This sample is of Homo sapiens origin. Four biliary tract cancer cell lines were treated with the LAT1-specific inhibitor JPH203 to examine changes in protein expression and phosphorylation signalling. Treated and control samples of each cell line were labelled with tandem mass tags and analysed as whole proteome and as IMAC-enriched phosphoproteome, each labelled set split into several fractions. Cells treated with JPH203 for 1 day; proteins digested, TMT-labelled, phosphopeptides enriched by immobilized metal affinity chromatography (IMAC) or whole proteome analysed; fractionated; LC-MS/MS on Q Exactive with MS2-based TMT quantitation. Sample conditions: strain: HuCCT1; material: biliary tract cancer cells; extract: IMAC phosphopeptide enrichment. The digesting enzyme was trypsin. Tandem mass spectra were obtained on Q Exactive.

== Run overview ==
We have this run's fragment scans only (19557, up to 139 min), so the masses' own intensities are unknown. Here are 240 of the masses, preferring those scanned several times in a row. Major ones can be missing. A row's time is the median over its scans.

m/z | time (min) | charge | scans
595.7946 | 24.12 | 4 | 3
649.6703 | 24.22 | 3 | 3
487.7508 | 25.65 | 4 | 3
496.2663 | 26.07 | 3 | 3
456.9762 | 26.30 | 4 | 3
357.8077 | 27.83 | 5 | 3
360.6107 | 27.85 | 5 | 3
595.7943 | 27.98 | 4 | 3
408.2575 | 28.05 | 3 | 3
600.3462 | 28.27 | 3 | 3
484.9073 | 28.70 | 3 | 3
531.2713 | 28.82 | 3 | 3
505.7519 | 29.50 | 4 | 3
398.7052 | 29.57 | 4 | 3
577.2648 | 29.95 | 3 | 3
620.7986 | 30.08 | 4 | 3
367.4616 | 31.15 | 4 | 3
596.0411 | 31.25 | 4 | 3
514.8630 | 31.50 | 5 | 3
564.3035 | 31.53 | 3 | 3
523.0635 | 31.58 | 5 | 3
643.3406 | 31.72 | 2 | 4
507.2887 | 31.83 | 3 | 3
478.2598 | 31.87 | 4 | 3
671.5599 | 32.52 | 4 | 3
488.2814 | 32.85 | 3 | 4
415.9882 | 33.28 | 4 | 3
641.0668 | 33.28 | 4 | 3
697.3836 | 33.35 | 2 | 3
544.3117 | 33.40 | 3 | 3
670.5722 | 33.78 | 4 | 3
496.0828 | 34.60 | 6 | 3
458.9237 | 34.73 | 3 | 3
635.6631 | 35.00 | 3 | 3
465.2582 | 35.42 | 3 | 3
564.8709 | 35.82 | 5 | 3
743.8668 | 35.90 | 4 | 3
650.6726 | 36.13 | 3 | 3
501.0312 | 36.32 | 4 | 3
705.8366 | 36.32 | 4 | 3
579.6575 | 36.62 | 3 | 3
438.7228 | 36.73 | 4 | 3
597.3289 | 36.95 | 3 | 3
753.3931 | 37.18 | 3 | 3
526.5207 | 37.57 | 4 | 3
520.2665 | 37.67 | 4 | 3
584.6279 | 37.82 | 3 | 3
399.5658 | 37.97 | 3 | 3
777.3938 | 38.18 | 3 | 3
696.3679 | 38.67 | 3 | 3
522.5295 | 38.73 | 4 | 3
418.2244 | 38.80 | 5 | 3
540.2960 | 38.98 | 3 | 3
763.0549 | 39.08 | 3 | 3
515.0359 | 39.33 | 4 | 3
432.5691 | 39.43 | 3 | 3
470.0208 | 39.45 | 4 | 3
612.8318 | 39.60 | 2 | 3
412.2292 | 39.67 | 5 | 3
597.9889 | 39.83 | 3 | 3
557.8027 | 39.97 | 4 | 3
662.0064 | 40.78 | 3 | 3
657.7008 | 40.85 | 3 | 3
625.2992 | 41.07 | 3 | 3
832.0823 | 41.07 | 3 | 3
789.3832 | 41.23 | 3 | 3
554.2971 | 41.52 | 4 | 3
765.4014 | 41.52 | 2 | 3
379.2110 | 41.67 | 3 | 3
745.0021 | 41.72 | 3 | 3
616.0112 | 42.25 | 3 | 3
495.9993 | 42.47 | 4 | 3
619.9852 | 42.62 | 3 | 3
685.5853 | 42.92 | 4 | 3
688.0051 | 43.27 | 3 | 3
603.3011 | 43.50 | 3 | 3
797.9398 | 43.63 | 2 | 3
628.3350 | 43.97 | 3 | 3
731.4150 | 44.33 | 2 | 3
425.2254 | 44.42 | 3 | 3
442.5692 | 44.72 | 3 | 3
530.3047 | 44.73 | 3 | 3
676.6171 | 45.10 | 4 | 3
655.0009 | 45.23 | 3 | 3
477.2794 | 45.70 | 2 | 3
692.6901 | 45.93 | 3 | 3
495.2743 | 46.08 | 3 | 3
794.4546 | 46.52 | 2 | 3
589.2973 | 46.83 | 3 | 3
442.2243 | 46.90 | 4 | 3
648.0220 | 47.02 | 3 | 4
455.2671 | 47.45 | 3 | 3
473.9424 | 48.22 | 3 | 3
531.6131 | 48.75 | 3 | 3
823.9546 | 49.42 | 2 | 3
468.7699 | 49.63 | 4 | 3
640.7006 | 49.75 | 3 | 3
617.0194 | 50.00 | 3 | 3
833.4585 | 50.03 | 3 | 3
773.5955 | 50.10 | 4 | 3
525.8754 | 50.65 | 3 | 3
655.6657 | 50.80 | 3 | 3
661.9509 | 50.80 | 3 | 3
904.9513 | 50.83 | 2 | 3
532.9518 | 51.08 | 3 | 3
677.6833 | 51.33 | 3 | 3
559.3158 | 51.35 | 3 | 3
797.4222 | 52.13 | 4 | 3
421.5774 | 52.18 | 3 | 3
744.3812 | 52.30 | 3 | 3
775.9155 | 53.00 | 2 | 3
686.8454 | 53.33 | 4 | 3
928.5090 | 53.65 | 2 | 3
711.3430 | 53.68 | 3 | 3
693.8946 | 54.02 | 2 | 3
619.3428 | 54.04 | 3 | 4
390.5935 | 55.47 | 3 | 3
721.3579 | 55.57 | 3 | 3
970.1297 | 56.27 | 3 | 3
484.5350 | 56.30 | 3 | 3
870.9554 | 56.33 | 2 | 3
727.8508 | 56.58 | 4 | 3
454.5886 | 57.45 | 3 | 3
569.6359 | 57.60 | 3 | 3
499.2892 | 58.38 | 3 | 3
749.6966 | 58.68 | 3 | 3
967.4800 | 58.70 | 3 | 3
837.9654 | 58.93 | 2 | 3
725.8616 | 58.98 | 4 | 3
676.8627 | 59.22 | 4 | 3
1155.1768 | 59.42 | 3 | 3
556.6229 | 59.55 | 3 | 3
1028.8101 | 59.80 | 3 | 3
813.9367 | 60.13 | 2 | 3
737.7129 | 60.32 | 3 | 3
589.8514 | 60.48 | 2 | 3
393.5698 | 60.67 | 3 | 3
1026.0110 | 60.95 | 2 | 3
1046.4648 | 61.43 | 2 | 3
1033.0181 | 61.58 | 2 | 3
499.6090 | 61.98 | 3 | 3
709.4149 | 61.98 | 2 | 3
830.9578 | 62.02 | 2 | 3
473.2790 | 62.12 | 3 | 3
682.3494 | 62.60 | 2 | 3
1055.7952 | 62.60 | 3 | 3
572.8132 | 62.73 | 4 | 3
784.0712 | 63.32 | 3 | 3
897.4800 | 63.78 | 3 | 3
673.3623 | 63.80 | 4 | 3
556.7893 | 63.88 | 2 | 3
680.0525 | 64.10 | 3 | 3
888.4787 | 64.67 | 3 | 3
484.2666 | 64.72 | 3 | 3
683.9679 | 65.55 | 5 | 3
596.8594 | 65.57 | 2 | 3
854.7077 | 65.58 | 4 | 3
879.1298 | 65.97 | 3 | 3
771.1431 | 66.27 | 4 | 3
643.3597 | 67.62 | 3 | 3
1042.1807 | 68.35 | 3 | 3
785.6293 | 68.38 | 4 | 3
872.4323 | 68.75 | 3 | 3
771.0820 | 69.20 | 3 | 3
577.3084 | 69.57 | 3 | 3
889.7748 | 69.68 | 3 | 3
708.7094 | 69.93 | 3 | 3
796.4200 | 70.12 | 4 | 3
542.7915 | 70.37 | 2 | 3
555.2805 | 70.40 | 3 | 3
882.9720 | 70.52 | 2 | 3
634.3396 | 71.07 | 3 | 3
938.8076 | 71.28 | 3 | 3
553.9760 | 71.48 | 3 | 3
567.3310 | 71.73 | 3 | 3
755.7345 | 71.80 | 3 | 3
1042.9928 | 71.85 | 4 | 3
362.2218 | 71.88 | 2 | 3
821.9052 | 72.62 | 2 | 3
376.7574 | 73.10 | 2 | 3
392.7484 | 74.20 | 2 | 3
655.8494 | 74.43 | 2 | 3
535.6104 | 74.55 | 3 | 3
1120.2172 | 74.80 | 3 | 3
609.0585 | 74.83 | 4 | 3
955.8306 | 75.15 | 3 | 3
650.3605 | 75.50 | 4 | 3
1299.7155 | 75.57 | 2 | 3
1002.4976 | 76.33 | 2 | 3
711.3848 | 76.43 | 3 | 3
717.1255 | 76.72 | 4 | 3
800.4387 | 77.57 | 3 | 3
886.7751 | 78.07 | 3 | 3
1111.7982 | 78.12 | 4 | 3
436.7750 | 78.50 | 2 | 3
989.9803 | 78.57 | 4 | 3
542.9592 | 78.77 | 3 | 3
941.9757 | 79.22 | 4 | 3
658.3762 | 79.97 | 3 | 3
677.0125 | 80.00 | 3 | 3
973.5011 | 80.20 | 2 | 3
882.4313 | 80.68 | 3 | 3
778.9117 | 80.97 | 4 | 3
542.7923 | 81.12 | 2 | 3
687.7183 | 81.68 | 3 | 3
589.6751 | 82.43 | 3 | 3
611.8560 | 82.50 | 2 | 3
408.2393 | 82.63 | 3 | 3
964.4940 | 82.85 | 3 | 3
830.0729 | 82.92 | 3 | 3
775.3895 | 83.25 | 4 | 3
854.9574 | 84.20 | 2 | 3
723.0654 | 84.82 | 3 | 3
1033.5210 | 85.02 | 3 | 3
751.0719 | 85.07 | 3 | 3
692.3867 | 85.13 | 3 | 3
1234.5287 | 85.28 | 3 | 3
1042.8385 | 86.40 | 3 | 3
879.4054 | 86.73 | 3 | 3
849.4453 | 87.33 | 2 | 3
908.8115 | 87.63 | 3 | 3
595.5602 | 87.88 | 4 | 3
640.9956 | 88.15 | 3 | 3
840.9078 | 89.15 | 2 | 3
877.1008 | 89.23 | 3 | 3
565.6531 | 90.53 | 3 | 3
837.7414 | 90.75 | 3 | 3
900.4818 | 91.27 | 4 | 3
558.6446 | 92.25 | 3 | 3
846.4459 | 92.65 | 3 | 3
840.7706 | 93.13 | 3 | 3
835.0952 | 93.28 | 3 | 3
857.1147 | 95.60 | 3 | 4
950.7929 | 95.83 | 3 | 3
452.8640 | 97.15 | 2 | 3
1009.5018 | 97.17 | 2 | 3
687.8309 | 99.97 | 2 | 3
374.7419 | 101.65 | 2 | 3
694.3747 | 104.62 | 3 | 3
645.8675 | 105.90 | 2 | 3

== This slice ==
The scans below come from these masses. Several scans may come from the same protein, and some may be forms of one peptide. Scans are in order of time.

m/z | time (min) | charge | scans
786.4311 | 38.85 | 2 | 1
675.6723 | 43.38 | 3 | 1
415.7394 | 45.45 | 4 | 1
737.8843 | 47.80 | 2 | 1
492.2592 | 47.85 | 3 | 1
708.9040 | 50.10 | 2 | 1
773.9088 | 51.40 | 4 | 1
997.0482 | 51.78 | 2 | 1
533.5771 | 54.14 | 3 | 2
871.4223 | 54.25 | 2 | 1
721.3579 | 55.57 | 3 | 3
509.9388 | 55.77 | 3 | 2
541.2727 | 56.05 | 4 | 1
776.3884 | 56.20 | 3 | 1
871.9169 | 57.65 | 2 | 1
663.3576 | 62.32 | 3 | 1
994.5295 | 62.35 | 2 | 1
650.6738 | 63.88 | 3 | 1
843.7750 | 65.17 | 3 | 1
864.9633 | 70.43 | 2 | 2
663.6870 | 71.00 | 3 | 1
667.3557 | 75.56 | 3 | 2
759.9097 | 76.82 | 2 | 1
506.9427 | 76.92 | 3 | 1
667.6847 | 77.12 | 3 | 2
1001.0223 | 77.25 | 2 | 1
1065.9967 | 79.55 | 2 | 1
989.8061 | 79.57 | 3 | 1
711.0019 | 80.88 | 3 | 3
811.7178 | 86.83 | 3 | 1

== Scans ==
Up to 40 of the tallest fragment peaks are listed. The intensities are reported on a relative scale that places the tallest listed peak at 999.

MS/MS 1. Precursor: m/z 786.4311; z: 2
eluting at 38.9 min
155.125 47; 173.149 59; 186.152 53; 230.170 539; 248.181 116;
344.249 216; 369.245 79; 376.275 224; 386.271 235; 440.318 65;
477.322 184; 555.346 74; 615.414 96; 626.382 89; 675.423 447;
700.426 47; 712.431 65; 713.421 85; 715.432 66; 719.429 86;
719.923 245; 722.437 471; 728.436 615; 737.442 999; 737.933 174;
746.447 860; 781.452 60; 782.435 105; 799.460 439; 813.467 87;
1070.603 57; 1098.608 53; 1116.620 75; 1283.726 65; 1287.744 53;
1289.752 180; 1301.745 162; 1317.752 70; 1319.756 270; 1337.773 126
Leading candidate: (tmt)-RVSASS(ph)PTTK(tmt), probability 0.80; alternatively (tmt)-RVSAS(ph)SPTTK(tmt), probability 0.05
Protein: PHD finger protein 20 (PHF20, Q9BVI0)
Matched peaks, assuming the first: p-H3PO4²⁺ at 737.442, intact tag at 230.170, y4 at 675.423, b6-H3PO4 at 799.460, b1 at 386.271, y1 at 376.275, y2 at 477.322, b4-NH3 at 626.382, b5-NH3 at 713.421, b3-NH3 at 555.346, b5-H2O at 712.431, b9-H3PO4 at 1098.608

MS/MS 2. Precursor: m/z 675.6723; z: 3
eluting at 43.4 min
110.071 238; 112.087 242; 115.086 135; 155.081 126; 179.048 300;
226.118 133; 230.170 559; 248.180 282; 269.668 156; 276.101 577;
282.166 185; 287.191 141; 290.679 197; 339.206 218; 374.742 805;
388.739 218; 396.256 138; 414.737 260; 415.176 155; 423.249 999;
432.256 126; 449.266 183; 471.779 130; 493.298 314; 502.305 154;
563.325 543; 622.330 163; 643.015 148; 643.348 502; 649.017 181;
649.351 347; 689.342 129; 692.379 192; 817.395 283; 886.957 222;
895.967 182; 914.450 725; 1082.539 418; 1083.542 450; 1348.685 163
Leading candidate: (tmt)-GHRPVS(ph)PAPGASGLRPC(cam), probability 0.99
Protein: Zinc finger protein Rlf (RLF, Q13129)
Matched peaks: b6-H3PO4²⁺ at 423.249, y9 at 914.450, y2 at 276.101, intact tag at 230.170, b3-NH3 at 563.325, y11 M+1 at 1083.542, y11 at 1082.539, y1 at 179.048, y8 at 817.395, imm. R-NH3 at 112.087, imm. H at 110.071, b5²⁺ at 388.739, b4²⁺ at 339.206, b3²⁺ at 290.679, b3-NH3²⁺ at 282.166, y3-NH3 at 415.176, p-H3PO4³⁺ at 643.015, b1 at 287.191, a2 at 396.256, int. APG at 226.118, b7-H3PO4²⁺ at 471.779, y6 at 689.342, int. PG at 155.081

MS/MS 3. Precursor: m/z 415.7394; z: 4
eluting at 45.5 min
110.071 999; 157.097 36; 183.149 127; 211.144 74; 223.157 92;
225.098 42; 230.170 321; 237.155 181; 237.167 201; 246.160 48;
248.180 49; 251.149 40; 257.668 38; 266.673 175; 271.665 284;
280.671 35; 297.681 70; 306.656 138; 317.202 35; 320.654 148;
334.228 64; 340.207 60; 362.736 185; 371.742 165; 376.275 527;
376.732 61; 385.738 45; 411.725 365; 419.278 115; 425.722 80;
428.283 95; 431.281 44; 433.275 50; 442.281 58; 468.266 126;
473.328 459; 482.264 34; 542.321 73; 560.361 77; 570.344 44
Leading candidate: (tmt)-SRS(ph)PIIHSPK(tmt), probability 0.99
Protein: Pre-mRNA cleavage complex 2 protein Pcf11 (PCF11, O94913)
Matched peaks: imm. H at 110.071, y1 at 376.275, y2 at 473.328, intact tag at 230.170, b3-H3PO4²⁺ at 271.665, y2²⁺ at 237.167, b2²⁺ at 237.155, b3²⁺ at 320.654, int. PI-CO at 183.149, int. IH-CO at 223.157, b5²⁺ at 425.722, y3 at 560.361, int. PI at 211.144, b3-H3PO4 at 542.321, b5-H3PO4²⁺ at 376.732, y4-H2O²⁺ at 340.207, b6-H3PO4²⁺ at 433.275, int. HS at 225.098, int. IH at 251.149, b1 at 317.202, b6²⁺ at 482.264

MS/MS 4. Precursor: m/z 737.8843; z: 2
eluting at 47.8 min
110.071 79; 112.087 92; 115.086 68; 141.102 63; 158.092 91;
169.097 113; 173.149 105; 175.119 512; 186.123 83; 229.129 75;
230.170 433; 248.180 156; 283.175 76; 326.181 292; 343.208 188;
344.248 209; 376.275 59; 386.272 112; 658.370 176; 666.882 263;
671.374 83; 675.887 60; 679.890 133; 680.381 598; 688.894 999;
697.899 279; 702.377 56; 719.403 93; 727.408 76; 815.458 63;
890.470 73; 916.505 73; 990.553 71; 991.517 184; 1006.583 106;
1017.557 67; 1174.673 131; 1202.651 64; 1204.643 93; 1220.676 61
Leading candidate: (tmt)-RTYS(ph)LTTPAR, probability 0.45; alternatively (tmt)-RTYSLTT(ph)PAR, probability 0.35; alternatively (tmt)-RTYSLT(ph)TPAR, probability 0.15
Protein: Insulin receptor substrate 2 (IRS2, Q9Y4H2)
Matched peaks, assuming the first: p-H3PO4²⁺ at 688.894, y1 at 175.119, intact tag at 230.170, y3-NH3 at 326.181, y3 at 343.208, y9-H3PO4 at 991.517, int. PA at 169.097, b1 at 386.272, b4-H3PO4 at 719.403, imm. R-NH3 at 112.087, y1-NH3 at 158.092, y7-H3PO4 at 727.408, y2-NH3 at 229.129, y8-H3PO4 at 890.470, b9-H3PO4 at 1202.651, int. PA-CO at 141.102

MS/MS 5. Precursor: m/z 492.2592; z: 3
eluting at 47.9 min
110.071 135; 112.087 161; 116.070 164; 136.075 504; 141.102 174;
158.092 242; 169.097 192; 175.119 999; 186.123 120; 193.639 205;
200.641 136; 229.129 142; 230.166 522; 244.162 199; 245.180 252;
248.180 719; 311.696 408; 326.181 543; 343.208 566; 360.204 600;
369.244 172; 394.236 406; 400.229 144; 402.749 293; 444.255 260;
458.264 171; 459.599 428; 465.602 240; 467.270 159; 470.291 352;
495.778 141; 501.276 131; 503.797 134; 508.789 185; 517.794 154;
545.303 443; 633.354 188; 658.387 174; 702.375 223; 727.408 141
Leading candidate: (tmt)-RTYS(ph)LTTPAR, probability 0.99
Protein: Insulin receptor substrate 2 (IRS2, Q9Y4H2)
Matched peaks: y1 at 175.119, b4-H3PO4²⁺ at 360.204, y3 at 343.208, y3-NH3 at 326.181, imm. Y at 136.075, y5 at 545.303, p-H3PO4³⁺ at 459.599, b2-NH3 at 470.291, y4 at 444.255, y1-NH3 at 158.092, b1²⁺ at 193.639, b2²⁺ at 244.162, int. PA at 169.097, b3-NH3 at 633.354, y6 at 658.387, int. PA-CO at 141.102, imm. R-NH3 at 112.087, b6-H3PO4²⁺ at 467.270, b7-H3PO4²⁺ at 517.794, y2-NH3 at 229.129, y7-H3PO4 at 727.408

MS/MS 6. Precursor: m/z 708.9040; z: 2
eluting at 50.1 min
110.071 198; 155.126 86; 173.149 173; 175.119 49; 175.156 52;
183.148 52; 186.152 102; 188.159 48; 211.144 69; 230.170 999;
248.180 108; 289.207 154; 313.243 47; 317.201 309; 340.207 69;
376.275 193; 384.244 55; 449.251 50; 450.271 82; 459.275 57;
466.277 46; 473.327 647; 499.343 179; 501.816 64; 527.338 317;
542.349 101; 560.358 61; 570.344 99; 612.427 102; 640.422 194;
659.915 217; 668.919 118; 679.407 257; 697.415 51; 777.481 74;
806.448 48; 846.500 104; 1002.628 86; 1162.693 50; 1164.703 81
Compared with scan 3, this peptide measures about 243.14 Da lighter. Recurring here: that scan's b1, y1 and y2.
Leading candidate: (tmt)-SPIIHS(ph)PK(tmt), probability 0.99
Protein: Pre-mRNA cleavage complex 2 protein Pcf11 (PCF11, O94913)
Matched peaks: intact tag at 230.170, y2 at 473.327, b3 at 527.338, b1 at 317.201, y4-H3PO4 at 679.407, p-H3PO4²⁺ at 659.915, imm. H at 110.071, b4 at 640.422, y1 at 376.275, a3 at 499.343, a1 at 289.207, b6-H3PO4 at 846.500, a4 at 612.427, y3-H3PO4 at 542.349, y7-H3PO4 at 1002.628, b5 at 777.481, int. PI at 211.144, y4-H3PO4²⁺ at 340.207, y7-H3PO4²⁺ at 501.816, int. PI-CO at 183.148

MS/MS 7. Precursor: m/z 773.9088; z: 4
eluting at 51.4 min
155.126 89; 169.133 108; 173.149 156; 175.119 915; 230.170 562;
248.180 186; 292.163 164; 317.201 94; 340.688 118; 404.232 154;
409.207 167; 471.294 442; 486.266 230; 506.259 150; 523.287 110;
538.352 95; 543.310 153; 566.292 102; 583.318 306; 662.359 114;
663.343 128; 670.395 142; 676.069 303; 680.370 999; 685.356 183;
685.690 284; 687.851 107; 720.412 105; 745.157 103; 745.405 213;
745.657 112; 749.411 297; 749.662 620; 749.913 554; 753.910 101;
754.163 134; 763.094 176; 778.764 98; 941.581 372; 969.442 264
Leading candidate: (tmt)-SSPK(tmt)T(ph)PPRRPVPVADC(cam)EPPPVDR, probability 0.85
Protein: Isoform 2 of GRB2-associated-binding protein 1 (GAB1, Q13480-2) (or a close relative)
Matched peaks: y6 at 680.370, y1 at 175.119, p-H3PO4⁴⁺ M+1 at 749.662, intact tag at 230.170, p-H3PO4⁴⁺ M+2 at 749.913, b5-H3PO4²⁺ at 471.294, b5-H3PO4 at 941.581, y5 at 583.318, p-H3PO4⁴⁺ at 749.411, y18³⁺ M+1 at 685.690, y8 at 969.442, y4 at 486.266, y18³⁺ at 685.356, int. PPVD at 409.207, y5²⁺ at 292.163, b2 at 404.232, int. PPPVD at 506.259, y6-NH3 at 663.343, y6²⁺ at 340.688, y6-H2O at 662.359, y5-NH3 at 566.292, b1 at 317.201

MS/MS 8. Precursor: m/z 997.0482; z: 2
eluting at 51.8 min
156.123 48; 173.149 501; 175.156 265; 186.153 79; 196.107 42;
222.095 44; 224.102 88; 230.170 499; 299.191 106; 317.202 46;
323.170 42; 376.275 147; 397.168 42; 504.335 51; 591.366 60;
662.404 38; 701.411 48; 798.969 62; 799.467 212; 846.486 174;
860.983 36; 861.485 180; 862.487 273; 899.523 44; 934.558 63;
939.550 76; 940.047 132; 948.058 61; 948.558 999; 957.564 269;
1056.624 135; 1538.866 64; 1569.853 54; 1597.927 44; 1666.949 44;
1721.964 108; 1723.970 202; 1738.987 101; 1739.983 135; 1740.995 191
Leading candidate: (tmt)-S(ph)PVSTRPLPSASQK(tmt), probability 0.90
Protein: Protein LSM14 homolog A (LSM14A, Q8ND56)
Matched peaks: intact tag at 230.170, y6 at 846.486, y1 at 376.275, y8 at 1056.624, y13²⁺ at 798.969, p-H3PO4²⁺ at 948.058, y3 at 591.366, y2 at 504.335, b1 at 397.168, y4 at 662.404

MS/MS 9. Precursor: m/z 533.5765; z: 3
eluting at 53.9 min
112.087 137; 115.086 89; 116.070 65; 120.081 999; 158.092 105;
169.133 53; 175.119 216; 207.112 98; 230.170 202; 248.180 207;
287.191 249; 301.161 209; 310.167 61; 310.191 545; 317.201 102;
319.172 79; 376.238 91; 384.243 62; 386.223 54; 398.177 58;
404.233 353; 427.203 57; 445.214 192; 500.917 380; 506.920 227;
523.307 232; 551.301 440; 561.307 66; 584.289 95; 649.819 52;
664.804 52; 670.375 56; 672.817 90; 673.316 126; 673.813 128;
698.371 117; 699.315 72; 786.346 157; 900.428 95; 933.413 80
Leading candidate: (tmt)-SSFFSDRGS(ph)GSR, probability 0.90; alternatively (tmt)-SSFFSDRGSGS(ph)R, probability 0.05
Protein: ATP-dependent RNA helicase DDX3X (DDX3X, O00571)
Matched peaks, assuming the first: imm. F at 120.081, b3 at 551.301, p-H3PO4³⁺ at 500.917, b2 at 404.233, a3 at 523.307, y1 at 175.119, y3-H2O at 301.161, intact tag at 230.170, y5-H3PO4 at 445.214, imm. R-NH3 at 112.087, b4 at 698.371, y1-NH3 at 158.092, b1 at 317.201, b6 at 900.428, a2 at 376.238, y3 at 319.172, a4 at 670.375, b2-H2O at 386.223

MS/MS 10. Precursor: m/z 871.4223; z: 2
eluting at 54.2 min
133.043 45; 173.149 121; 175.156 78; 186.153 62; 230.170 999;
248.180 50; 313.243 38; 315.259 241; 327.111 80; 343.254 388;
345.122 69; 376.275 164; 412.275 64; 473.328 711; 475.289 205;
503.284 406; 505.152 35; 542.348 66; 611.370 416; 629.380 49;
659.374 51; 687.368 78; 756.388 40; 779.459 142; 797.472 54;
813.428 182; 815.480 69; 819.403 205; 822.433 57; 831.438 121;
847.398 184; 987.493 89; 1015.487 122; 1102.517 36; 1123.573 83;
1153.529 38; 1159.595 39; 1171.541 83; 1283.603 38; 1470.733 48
Leading candidate: (tmt)-LC(cam)PSC(cam)PASS(ph)PK(tmt), probability 0.99
Protein: Insulin receptor substrate 2 (IRS2, Q9Y4H2)
Matched peaks: intact tag at 230.170, y2 at 473.328, b2 at 503.284, b1 at 343.254, a1 at 315.259, a2 at 475.289, a5 at 819.403, b5 at 847.398, y1 at 376.275, b7 at 1015.487, a7 at 987.493, b9-H3PO4 at 1171.541, int. C(cam)PS-H2O at 327.111, b4 at 687.368, int. C(cam)PS at 345.122, y3-H3PO4 at 542.348, p-H3PO4²⁺ at 822.433, y6-H3PO4 at 797.472, a4 at 659.374, y4-H3PO4 at 629.380, imm. C(cam) at 133.043, b8 at 1102.517, int. C(cam)PSC(cam) at 505.152

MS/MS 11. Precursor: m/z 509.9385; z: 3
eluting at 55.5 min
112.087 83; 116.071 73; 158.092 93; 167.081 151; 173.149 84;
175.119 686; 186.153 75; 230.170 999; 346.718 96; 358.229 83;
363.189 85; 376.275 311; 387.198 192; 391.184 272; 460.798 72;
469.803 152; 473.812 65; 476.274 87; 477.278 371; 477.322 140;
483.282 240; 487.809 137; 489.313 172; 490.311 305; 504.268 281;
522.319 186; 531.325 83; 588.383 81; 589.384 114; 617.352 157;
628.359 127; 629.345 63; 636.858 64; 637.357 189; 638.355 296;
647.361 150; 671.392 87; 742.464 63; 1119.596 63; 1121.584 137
Leading candidate: no confident match

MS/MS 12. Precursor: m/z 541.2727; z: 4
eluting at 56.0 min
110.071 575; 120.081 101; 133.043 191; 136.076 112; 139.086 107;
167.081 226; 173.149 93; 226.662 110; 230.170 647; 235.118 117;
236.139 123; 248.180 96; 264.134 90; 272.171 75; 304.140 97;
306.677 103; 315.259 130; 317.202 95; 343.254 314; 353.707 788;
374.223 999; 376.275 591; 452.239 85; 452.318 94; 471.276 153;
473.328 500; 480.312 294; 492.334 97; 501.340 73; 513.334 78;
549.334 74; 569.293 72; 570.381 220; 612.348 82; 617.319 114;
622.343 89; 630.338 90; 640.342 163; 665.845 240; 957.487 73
Leading candidate: (tmt)-SGPPS(ph)PPSTATSFGGPRPR, probability 0.90
Protein: Helicase SRCAP (SRCAP, Q6ZRS2)
Matched peaks: b2 at 374.223, intact tag at 230.170, y13²⁺ at 665.845, b3 at 471.276, y12²⁺ at 617.319, imm. F at 120.081, b1 at 317.202, y6-NH3 at 622.343, y2 at 272.171, y9-NH3 at 957.487

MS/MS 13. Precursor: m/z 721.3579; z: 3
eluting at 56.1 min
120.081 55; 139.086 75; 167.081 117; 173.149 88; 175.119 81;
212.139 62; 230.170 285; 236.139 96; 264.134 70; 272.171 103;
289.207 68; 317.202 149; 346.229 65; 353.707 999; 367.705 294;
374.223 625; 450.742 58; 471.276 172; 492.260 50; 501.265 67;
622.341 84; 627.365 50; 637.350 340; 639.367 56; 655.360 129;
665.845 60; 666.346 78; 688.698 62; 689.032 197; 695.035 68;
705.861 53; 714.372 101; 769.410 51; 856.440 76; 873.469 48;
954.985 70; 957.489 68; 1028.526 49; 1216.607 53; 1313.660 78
The same neutral mass as scan 12, in a different charge state and at about the same time. Recurring here: scan 12's b1, b2, b3, y2 and y13²⁺.
Leading candidate: (tmt)-SGPPS(ph)PPSTATSFGGPRPR, probability 0.99
Protein: Helicase SRCAP (SRCAP, Q6ZRS2)
Matched peaks: b2 at 374.223, b5-H3PO4 at 637.350, intact tag at 230.170, b3 at 471.276, b1 at 317.202, y2 at 272.171, y14²⁺ at 714.372, y6-NH3 at 622.341, y1 at 175.119, y13-NH3 at 1313.660, y13²⁺ M+1 at 666.346, y8-NH3 at 856.440, y9-NH3 at 957.489, a1 at 289.207, a2 at 346.229, p-H3PO4³⁺ at 688.698, y13²⁺ at 665.845, y6 at 639.367, imm. F at 120.081, y14-NH3²⁺ at 705.861, y12-NH3 at 1216.607, y7-NH3 at 769.410, y10-NH3 at 1028.526, y8 at 873.469

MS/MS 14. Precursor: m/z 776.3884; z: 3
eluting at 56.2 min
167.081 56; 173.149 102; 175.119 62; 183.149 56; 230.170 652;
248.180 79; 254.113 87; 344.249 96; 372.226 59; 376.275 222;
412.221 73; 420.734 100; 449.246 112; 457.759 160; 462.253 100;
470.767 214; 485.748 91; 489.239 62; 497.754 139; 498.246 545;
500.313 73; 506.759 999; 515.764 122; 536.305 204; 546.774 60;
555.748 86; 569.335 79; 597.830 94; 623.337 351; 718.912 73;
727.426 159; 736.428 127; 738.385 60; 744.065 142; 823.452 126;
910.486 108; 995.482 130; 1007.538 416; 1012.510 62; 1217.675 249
Leading candidate: (tmt)-RNS(ph)RDGDPLPSSLSC(cam)K(tmt), probability 0.99
Protein: Diphosphomevalonate decarboxylase (MVD, P53602)
Matched peaks: b7-H3PO4²⁺ at 506.759, intact tag at 230.170, y7 at 1007.538, y3 at 623.337, y9 at 1217.675, y1 at 376.275, y2 at 536.305, y4 at 736.428, y5 at 823.452, b6-H3PO4²⁺ at 449.246, y6 at 910.486, b5-H3PO4²⁺ at 420.734, b7²⁺ at 555.748, b3-H3PO4 at 569.335, b2 at 500.313, b7-H3PO4 at 1012.510

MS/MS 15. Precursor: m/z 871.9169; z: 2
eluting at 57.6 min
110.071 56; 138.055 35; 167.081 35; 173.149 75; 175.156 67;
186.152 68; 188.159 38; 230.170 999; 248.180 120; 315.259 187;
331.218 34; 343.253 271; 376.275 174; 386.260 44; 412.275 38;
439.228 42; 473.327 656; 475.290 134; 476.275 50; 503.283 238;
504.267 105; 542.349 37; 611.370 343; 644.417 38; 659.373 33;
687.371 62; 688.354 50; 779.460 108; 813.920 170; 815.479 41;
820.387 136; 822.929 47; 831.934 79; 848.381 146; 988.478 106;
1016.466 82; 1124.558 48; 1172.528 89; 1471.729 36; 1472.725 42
Leading candidate: (tmt)-LC(cam)PSC(cam)PASS(ph)PK(tmt) selected as M+1, probability 0.55; alternatively (tmt)-LC(cam)PS(ph)C(cam)PASSPK(tmt) selected as M+1, probability 0.15; alternatively (tmt)-LC(cam)PSC(cam)PAS(ph)SPK(tmt) selected as M+1, probability 0.05
Protein: Insulin receptor substrate 2 (IRS2, Q9Y4H2), if the peptide is right
Matched peaks, assuming the first: intact tag at 230.170, y2 at 473.327, b1 at 343.253, b2 at 503.283, a1 at 315.259, y1 at 376.275, a2 at 475.290, b4 at 687.371, y3-H3PO4 at 542.349, a4 at 659.373

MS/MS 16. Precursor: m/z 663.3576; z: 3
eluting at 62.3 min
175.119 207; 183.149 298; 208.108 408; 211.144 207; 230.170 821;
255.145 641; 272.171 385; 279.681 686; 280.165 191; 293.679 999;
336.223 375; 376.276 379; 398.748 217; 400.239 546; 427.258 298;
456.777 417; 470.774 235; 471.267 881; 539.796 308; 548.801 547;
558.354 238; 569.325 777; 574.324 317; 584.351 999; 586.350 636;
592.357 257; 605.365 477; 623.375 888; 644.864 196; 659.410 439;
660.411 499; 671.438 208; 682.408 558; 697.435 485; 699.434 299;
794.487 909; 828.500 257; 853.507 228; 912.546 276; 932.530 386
Leading candidate: (tmt)-RAELPGSSS(ph)PLLAQPR, probability 0.90; alternatively (tmt)-RAELPGSS(ph)SPLLAQPR, probability 0.10
Protein: Rho GTPase-activating protein 39 (ARHGAP39, Q9C0H5)
Matched peaks, assuming the first: b3²⁺ at 293.679, y5 at 584.351, y7 at 794.487, y4 at 471.267, intact tag at 230.170, b3-NH3 at 569.325, y2-NH3 at 255.145, b3 at 586.350, b4-NH3 at 682.408, b9-H3PO4²⁺ at 548.801, y6 at 697.435, y2 at 272.171, b4 at 699.434, b6²⁺ at 427.258, int. LP-CO at 183.149, a3 at 558.354, b7²⁺ at 470.774, b6 at 853.507, b5²⁺ at 398.748, a4 at 671.438, int. LP at 211.144, y1 at 175.119

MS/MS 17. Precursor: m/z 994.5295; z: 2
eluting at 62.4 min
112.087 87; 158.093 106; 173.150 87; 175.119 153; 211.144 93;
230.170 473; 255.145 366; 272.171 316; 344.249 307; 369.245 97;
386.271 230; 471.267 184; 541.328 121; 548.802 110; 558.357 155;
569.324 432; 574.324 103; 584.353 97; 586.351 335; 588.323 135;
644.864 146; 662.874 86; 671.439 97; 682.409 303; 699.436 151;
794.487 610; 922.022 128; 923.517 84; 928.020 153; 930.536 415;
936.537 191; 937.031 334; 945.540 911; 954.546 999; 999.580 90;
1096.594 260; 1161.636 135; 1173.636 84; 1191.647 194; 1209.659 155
Same neutral mass as scan 16, in a different charge state and at about the same time. The peaks in common include that scan's b3, b4, y1, y2, y4, y5 and y7.
Leading candidate: (tmt)-RAELPGSSS(ph)PLLAQPR, probability 0.95
Protein: Rho GTPase-activating protein 39 (ARHGAP39, Q9C0H5)
Matched peaks: p-H3PO4²⁺ at 945.540, y7 at 794.487, intact tag at 230.170, b3-NH3 at 569.324, y2-NH3 at 255.145, b3 at 586.351, y2 at 272.171, b4-NH3 at 682.409, b9-H3PO4 at 1096.594, b1 at 386.271, y12-H3PO4 at 1191.647, y4 at 471.267, a3 at 558.357, y1 at 175.119, b4 at 699.436, b9-H3PO4²⁺ at 548.802, y1-NH3 at 158.093, a4 at 671.439, y5 at 584.353, int. LP at 211.144, imm. R-NH3 at 112.087, b7-NH3 at 923.517

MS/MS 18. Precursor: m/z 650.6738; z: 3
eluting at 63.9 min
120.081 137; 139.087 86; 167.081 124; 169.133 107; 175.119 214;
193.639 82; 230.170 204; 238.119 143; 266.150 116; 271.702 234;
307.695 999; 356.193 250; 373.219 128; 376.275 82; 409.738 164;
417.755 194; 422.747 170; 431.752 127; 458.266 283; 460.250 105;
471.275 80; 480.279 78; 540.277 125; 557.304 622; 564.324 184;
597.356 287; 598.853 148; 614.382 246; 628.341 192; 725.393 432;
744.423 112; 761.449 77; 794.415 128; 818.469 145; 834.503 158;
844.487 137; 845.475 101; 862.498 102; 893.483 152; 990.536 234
Leading candidate: (tmt)-RIDFTPVS(ph)PAPSPTR, probability 0.99
Protein: PABIR family member 2 (PABIR2, Q7Z309)
Matched peaks: b3²⁺ at 307.695, y5 at 557.304, y7 at 725.393, b3-NH3 at 597.356, y3-NH3 at 356.193, b3 at 614.382, y10-H3PO4 at 990.536, y1 at 175.119, intact tag at 230.170, y6 at 628.341, b8-H3PO4²⁺ at 564.324, b5-H2O²⁺ at 422.747, a5 at 834.503, y9-H3PO4 at 893.483, imm. F at 120.081, b5-H2O at 844.487, y3 at 373.219, y8-H3PO4 at 794.415, b5²⁺ at 431.752, y5-NH3 at 540.277, int. PAP at 266.150, b4-NH3 at 744.423, y4 at 460.250, b5 at 862.498, b5-NH3 at 845.475, b1²⁺ at 193.639, b6-H2O²⁺ at 471.275, b6²⁺ at 480.279, b4 at 761.449

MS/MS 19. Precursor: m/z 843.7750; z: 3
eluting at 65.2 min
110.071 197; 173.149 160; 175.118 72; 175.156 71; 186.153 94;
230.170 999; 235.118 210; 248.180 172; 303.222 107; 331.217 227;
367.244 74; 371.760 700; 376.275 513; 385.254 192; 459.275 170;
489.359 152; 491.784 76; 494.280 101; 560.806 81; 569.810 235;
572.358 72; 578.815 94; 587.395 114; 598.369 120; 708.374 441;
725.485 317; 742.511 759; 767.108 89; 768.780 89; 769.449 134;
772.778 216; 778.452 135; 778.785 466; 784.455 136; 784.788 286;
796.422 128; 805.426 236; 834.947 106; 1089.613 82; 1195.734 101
Leading candidate: (tmt)-TQLS(ph)QGRSS(ph)PQLDPLRK(tmt), probability 0.65; alternatively (tmt)-TQLS(ph)QGRS(ph)SPQLDPLRK(tmt), probability 0.25; alternatively (tmt)-TQLSQGRS(ph)S(ph)PQLDPLRK(tmt), probability 0.05
Protein: Protein LSM14 homolog A (LSM14A, Q8ND56)
Matched peaks, assuming the first: intact tag at 230.170, y4 at 742.511, y4²⁺ at 371.760, y1 at 376.275, y4-NH3 at 725.485, b1 at 331.217, b2 at 459.275, y8²⁺ at 598.369, a1 at 303.222, y8 at 1195.734, b7-H3PO4²⁺ at 491.784, int. PLR at 367.244, b3 at 572.358

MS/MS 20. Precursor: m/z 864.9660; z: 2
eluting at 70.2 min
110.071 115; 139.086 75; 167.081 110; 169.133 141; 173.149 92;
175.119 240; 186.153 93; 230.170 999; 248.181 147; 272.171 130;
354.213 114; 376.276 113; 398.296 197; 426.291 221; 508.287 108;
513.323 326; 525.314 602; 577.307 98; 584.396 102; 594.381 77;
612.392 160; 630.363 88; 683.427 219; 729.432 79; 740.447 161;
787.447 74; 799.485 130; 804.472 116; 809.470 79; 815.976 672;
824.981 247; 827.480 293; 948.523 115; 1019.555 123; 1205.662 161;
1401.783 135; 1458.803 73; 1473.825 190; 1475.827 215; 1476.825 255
Leading candidate: (tmt)-PVSVAGSPLS(ph)PGPVR, probability 0.95
Protein: Insulin receptor substrate 2 (IRS2, Q9Y4H2)
Matched peaks: intact tag at 230.170, p-H3PO4²⁺ at 815.976, y5 at 525.314, b3 at 513.323, b7 at 827.480, y1 at 175.119, b2 at 426.291, b5 at 683.427, a2 at 398.296, b6 at 740.447, y13-H3PO4 at 1205.662, b4 at 612.392, a7 at 799.485, y11-H3PO4 at 1019.555, y8-H3PO4 at 804.472, y10-H3PO4 at 948.523, y3-NH3 at 354.213, y5-NH3 at 508.287, a4 at 584.396, b7-H2O at 809.470, b4-H2O at 594.381

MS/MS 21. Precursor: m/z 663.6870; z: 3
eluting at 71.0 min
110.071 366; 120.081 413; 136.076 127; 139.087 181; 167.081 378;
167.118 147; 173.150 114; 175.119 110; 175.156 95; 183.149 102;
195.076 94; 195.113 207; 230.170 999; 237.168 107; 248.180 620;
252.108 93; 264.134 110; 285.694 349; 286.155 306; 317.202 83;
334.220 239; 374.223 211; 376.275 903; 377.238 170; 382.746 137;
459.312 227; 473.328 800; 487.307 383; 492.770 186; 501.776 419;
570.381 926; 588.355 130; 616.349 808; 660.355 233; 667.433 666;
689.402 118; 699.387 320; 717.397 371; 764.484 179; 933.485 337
Leading candidate: (tmt)-SGIETFS(ph)PPPPPPK(tmt), probability 0.99
Protein: Inactive tyrosine-protein kinase PRAG1 (PRAG1, Q86YV5)
Matched peaks: intact tag at 230.170, y3 at 570.381, y1 at 376.275, b4 at 616.349, y2 at 473.328, y4 at 667.433, imm. F at 120.081, b3 at 487.307, b5 at 717.397, y3²⁺ at 285.694, b7-H3PO4 at 933.485, b5-H2O at 699.387, y4²⁺ at 334.220, a3 at 459.312, b2 at 374.223, int. PP at 195.113, y5 at 764.484, int. PP-CO at 167.118, y5²⁺ at 382.746, a4 at 588.355, a5 at 689.402, y2²⁺ at 237.168, b1 at 317.202

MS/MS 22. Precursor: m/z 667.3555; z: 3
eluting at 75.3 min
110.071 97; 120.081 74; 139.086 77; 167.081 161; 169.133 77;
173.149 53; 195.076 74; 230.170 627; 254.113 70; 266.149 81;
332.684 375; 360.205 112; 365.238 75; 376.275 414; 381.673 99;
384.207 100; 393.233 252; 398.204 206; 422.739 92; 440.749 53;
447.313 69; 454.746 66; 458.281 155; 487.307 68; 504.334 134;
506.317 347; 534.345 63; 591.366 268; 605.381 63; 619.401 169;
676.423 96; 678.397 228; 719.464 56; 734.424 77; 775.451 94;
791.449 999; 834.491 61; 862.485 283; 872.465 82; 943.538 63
Leading candidate: (tmt)-YLLGDAPVS(ph)PSSQK(tmt), probability 0.99
Protein: Telomeric repeat-binding factor 2-interacting protein 1 (TERF2IP, Q9NYB0)
Matched peaks: b5 at 791.449, intact tag at 230.170, y1 at 376.275, b2 at 506.317, b6 at 862.485, y3 at 591.366, b1 at 393.233, y4 at 678.397, b3 at 619.401, y2 at 504.334, b4 at 676.423, y5 at 775.451, y6-H3PO4²⁺ at 422.739, a1 at 365.238, y2-NH3 at 487.307, y7-H3PO4 at 943.538, a6 at 834.491

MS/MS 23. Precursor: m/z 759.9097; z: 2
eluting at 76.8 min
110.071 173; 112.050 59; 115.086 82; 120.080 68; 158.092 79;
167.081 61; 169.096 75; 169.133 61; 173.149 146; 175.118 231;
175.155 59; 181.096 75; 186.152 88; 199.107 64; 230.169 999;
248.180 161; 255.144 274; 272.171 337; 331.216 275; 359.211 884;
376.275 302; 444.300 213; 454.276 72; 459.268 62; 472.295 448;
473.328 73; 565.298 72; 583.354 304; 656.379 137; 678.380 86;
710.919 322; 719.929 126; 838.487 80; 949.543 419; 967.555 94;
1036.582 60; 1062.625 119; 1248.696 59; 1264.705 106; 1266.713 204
Leading candidate: (tmt)-EIPSLS(ph)PTIPR, probability 0.98
Protein: Zinc finger protein 777 (ZNF777, Q9ULD5)
Matched peaks: intact tag at 230.169, b1 at 359.211, b2 at 472.295, y9-H3PO4 at 949.543, y2 at 272.171, p-H3PO4²⁺ at 710.919, y5 at 583.354, a1 at 331.216, y2-NH3 at 255.144, y1 at 175.118, a2 at 444.300, b4 at 656.379, y10-H3PO4 at 1062.625, b6-H3PO4 at 838.487, y1-NH3 at 158.092, int. PT-H2O at 181.096, int. PT at 199.107, b8-H3PO4 at 1036.582

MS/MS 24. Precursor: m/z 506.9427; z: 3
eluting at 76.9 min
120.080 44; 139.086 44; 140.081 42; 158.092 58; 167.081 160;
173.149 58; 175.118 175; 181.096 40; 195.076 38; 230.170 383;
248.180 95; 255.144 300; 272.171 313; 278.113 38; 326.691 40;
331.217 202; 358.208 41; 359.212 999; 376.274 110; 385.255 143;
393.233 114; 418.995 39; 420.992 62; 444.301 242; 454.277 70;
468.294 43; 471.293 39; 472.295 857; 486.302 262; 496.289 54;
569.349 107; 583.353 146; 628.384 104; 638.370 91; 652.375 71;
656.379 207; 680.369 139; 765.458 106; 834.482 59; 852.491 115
The same neutral mass as scan 23, at another charge and at about the same time. Recurring here: that scan's b1, b2, b4, y1, y2 and y5.
Leading candidate: (tmt)-EIPSLS(ph)PTIPR, probability 0.99
Protein: Zinc finger protein 777 (ZNF777, Q9ULD5)
Matched peaks: b1 at 359.212, b2 at 472.295, intact tag at 230.170, y2 at 272.171, y2-NH3 at 255.144, y4 at 486.302, a2 at 444.301, b4 at 656.379, a1 at 331.217, y1 at 175.118, y5 at 583.353, y3 at 385.255, y8-H3PO4 at 852.491, b3 at 569.349, y7-H3PO4 at 765.458, a4 at 628.384, b4-H2O at 638.370, y6-H3PO4 at 652.375, y1-NH3 at 158.092, y4-H2O at 468.294, y6-H3PO4²⁺ at 326.691

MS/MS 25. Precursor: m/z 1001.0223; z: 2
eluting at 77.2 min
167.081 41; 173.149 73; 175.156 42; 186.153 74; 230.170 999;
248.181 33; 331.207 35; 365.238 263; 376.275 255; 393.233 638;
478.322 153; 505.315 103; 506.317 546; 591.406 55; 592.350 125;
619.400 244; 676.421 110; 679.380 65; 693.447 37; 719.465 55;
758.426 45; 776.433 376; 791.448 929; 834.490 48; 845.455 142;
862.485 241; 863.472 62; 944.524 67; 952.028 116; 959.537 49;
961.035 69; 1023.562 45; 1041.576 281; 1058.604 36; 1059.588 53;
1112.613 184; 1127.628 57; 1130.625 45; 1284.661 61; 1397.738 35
Compared with scan 22, this peptide measures about 0.99 Da heavier. Shared peaks include scan 22's b1, b2, b3, b4, b5, b6 and y1. Shifted by that mass: that scan's y2 to 505.315, y3 to 592.350.
Leading candidate: (tmt)-YLLGDAPVSPS(ph)SQ(deam)K(tmt), probability 0.90
Protein: Telomeric repeat-binding factor 2-interacting protein 1 (TERF2IP, Q9NYB0)
Matched peaks: intact tag at 230.170, b5 at 791.448, b1 at 393.233, b2 at 506.317, y8-H3PO4 at 1041.576, a1 at 365.238, y1 at 376.275, b3 at 619.400, b6 at 862.485, y9-H3PO4 at 1112.613, a2 at 478.322, y6-H3PO4 at 845.455, y3 at 592.350, p-H3PO4²⁺ at 952.028, b4 at 676.421, y2 at 505.315, y7-H3PO4 at 944.524, y11-H3PO4 at 1284.661, b9-H2O at 1127.628, a3 at 591.406, b7 at 959.537, a6 at 834.490, y5-H3PO4 at 758.426, b8 at 1058.604, y12-H3PO4 at 1397.738

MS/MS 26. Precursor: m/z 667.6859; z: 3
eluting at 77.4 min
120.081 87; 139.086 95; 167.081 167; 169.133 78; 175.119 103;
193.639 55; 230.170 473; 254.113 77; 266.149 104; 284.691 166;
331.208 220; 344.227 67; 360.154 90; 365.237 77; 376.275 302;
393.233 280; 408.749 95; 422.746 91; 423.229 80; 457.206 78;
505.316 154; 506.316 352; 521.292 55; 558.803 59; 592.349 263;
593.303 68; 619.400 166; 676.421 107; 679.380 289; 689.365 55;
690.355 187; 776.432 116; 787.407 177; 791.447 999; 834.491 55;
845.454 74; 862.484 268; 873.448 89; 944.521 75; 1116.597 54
Same neutral mass as scan 25, at another charge and at about the same time. The peaks in common include scan 25's b2, b3, b4, b5, b6, y1, y2 and y3.
Leading candidate: (tmt)-YLLGDAPVSPS(ph)SQ(deam)K(tmt), probability 0.90
Protein: Telomeric repeat-binding factor 2-interacting protein 1 (TERF2IP, Q9NYB0)
Matched peaks: b5 at 791.447, intact tag at 230.170, b2 at 506.316, y1 at 376.275, b1 at 393.233, b6 at 862.484, y3 at 592.349, b3 at 619.400, y2 at 505.316, b4 at 676.421, y6-H3PO4²⁺ at 423.229, a1 at 365.237, y7-H3PO4 at 944.521, y6-H3PO4 at 845.454, a6 at 834.491, y8-H3PO4²⁺ at 521.292

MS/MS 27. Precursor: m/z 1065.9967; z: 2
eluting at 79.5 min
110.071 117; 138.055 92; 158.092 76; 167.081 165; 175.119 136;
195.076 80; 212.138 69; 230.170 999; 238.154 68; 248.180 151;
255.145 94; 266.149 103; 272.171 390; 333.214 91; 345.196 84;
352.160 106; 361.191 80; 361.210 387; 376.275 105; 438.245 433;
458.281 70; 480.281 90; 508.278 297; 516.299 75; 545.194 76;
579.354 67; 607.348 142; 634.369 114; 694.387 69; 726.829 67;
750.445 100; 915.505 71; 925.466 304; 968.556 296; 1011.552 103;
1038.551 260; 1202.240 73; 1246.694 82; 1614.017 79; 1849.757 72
Leading candidate: (tmt)-MFVSSSGLPPS(ph)PVPS(ph)PR, probability 0.98
Protein: PABIR family member 2 (PABIR2, Q7Z309)
Matched peaks: intact tag at 230.170, y4-H3PO4 at 438.245, y2 at 272.171, b1 at 361.210, b7 at 925.466, b2 at 508.278, b8 at 1038.551, b3 at 607.348, y1 at 175.119, y6-H3PO4 at 634.369, y2-NH3 at 255.145, a1 at 333.214, a2 at 480.281, y1-NH3 at 158.092, b4 at 694.387, a3 at 579.354

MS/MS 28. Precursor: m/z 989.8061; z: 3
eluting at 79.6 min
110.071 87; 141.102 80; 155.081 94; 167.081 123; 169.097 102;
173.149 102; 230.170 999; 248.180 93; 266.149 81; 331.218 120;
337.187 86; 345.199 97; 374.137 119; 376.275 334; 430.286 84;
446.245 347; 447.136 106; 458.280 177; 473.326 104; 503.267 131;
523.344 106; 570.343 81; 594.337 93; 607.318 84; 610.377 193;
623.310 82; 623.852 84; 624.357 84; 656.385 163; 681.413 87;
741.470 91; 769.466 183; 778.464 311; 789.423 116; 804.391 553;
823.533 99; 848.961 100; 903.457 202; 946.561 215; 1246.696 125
Leading candidate: no peptide assigned

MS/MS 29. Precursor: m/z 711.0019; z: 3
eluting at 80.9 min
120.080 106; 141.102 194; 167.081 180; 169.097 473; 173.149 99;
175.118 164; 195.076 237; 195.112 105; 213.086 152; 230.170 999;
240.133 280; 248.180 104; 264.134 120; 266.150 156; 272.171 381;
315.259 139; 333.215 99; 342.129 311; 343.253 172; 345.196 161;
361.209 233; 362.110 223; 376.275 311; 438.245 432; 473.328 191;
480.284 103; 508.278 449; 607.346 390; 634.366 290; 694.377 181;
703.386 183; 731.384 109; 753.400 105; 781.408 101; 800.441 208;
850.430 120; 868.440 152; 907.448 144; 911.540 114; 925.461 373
The same neutral mass as scan 27, in a different charge state. The peaks in common include that scan's b1, b2, b3, b4, b7, y1 and y2.
Leading candidate: (tmt)-MFVSSSGLPPS(ph)PVPS(ph)PR, probability 0.99
Protein: PABIR family member 2 (PABIR2, Q7Z309)
Matched peaks: intact tag at 230.170, b2 at 508.278, y4-H3PO4 at 438.245, b3 at 607.346, y2 at 272.171, b7 at 925.461, y6-H3PO4 at 634.366, b1 at 361.209, int. PPS(ph) at 362.110, b4 at 694.377, y1 at 175.118, b6 at 868.440, b7-H2O at 907.448, b6-H2O at 850.430, imm. F at 120.080, int. PP at 195.112, a2 at 480.284, b5 at 781.408, a1 at 333.215

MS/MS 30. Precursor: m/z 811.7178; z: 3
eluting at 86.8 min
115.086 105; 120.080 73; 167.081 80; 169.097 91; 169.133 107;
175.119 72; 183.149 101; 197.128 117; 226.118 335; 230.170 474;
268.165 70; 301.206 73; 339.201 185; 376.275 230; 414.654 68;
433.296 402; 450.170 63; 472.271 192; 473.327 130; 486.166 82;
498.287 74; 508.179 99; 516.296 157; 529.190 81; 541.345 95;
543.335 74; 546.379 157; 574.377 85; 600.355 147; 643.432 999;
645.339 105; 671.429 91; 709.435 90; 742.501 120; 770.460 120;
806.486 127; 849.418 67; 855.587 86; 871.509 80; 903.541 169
Leading candidate: unassigned

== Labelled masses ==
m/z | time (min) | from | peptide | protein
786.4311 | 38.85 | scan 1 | (tmt)-RVSASS(ph)PTTK(tmt) (site uncertain) | PHF20
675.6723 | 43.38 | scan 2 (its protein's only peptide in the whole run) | (tmt)-GHRPVS(ph)PAPGASGLRPC(cam) | RLF (rests on one peptide)
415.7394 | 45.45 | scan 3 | (tmt)-SRS(ph)PIIHSPK(tmt) | PCF11
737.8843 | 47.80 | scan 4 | (tmt)-RTYS(ph)LTTPAR (site uncertain) | IRS2
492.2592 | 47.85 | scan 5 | (tmt)-RTYS(ph)LTTPAR | IRS2
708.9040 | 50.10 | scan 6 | (tmt)-SPIIHS(ph)PK(tmt) | PCF11
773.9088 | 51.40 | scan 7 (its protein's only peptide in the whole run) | (tmt)-SSPK(tmt)T(ph)PPRRPVPVADC(cam)EPPPVDR | GAB1 (or a close relative) (rests on one peptide)
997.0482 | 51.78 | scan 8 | (tmt)-S(ph)PVSTRPLPSASQK(tmt) | LSM14A
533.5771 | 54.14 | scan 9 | (tmt)-SSFFSDRGS(ph)GSR (site uncertain) | DDX3X
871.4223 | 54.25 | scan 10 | (tmt)-LC(cam)PSC(cam)PASS(ph)PK(tmt) | IRS2
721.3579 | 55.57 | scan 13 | (tmt)-SGPPS(ph)PPSTATSFGGPRPR | SRCAP
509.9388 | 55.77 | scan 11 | unknown | -
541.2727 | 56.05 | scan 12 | (tmt)-SGPPS(ph)PPSTATSFGGPRPR | SRCAP
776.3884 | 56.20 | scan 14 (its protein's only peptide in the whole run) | (tmt)-RNS(ph)RDGDPLPSSLSC(cam)K(tmt) | MVD (rests on one peptide)
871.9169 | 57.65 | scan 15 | (tmt)-LC(cam)PSC(cam)PASS(ph)PK(tmt) selected as M+1 (uncertain) | IRS2, if the peptide is right
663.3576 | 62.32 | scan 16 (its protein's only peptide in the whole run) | (tmt)-RAELPGSSS(ph)PLLAQPR (site uncertain) | ARHGAP39 (rests on one peptide)
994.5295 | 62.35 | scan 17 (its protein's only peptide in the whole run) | (tmt)-RAELPGSSS(ph)PLLAQPR | ARHGAP39 (rests on one peptide)
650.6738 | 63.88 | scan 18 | (tmt)-RIDFTPVS(ph)PAPSPTR | PABIR2
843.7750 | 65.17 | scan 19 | (tmt)-TQLS(ph)QGRSS(ph)PQLDPLRK(tmt) (site uncertain) | LSM14A
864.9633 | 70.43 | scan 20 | (tmt)-PVSVAGSPLS(ph)PGPVR | IRS2
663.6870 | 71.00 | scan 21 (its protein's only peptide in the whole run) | (tmt)-SGIETFS(ph)PPPPPPK(tmt) | PRAG1 (rests on one peptide)
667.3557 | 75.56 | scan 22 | (tmt)-YLLGDAPVS(ph)PSSQK(tmt) | TERF2IP
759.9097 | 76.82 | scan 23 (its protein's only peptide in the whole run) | (tmt)-EIPSLS(ph)PTIPR | ZNF777 (rests on one peptide)
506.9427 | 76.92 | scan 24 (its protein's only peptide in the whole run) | (tmt)-EIPSLS(ph)PTIPR | ZNF777 (rests on one peptide)
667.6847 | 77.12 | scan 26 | (tmt)-YLLGDAPVSPS(ph)SQ(deam)K(tmt) | TERF2IP
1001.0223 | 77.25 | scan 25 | (tmt)-YLLGDAPVSPS(ph)SQ(deam)K(tmt) | TERF2IP
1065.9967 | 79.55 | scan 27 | (tmt)-MFVSSSGLPPS(ph)PVPS(ph)PR | PABIR2
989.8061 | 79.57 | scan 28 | unknown | -
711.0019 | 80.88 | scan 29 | (tmt)-MFVSSSGLPPS(ph)PVPS(ph)PR | PABIR2
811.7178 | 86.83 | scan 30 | unknown | -

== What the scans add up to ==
- Scans 3 and 6: 2 peptides of Pre-mRNA cleavage complex 2 protein Pcf11 (PCF11, O94913). These scans cover residues 487-496 of its 1555 residues.
- Scans 4, 5, 10 and 20: 3 peptides of Insulin receptor substrate 2 (IRS2, Q9Y4H2). These scans cover residues 382-396, 574-583 and 612-622 of its 1338 residues. Scan 15 may belong here too.
- Scans 8 and 19: 2 peptides of Protein LSM14 homolog A (LSM14A, Q8ND56). These scans cover residues 175-191 and 216-229 of its 463 residues.
- Scans 18, 27 and 29: 2 peptides of PABIR family member 2 (PABIR2, Q7Z309). These scans cover residues 108-122 and 127-143 of its 247 residues.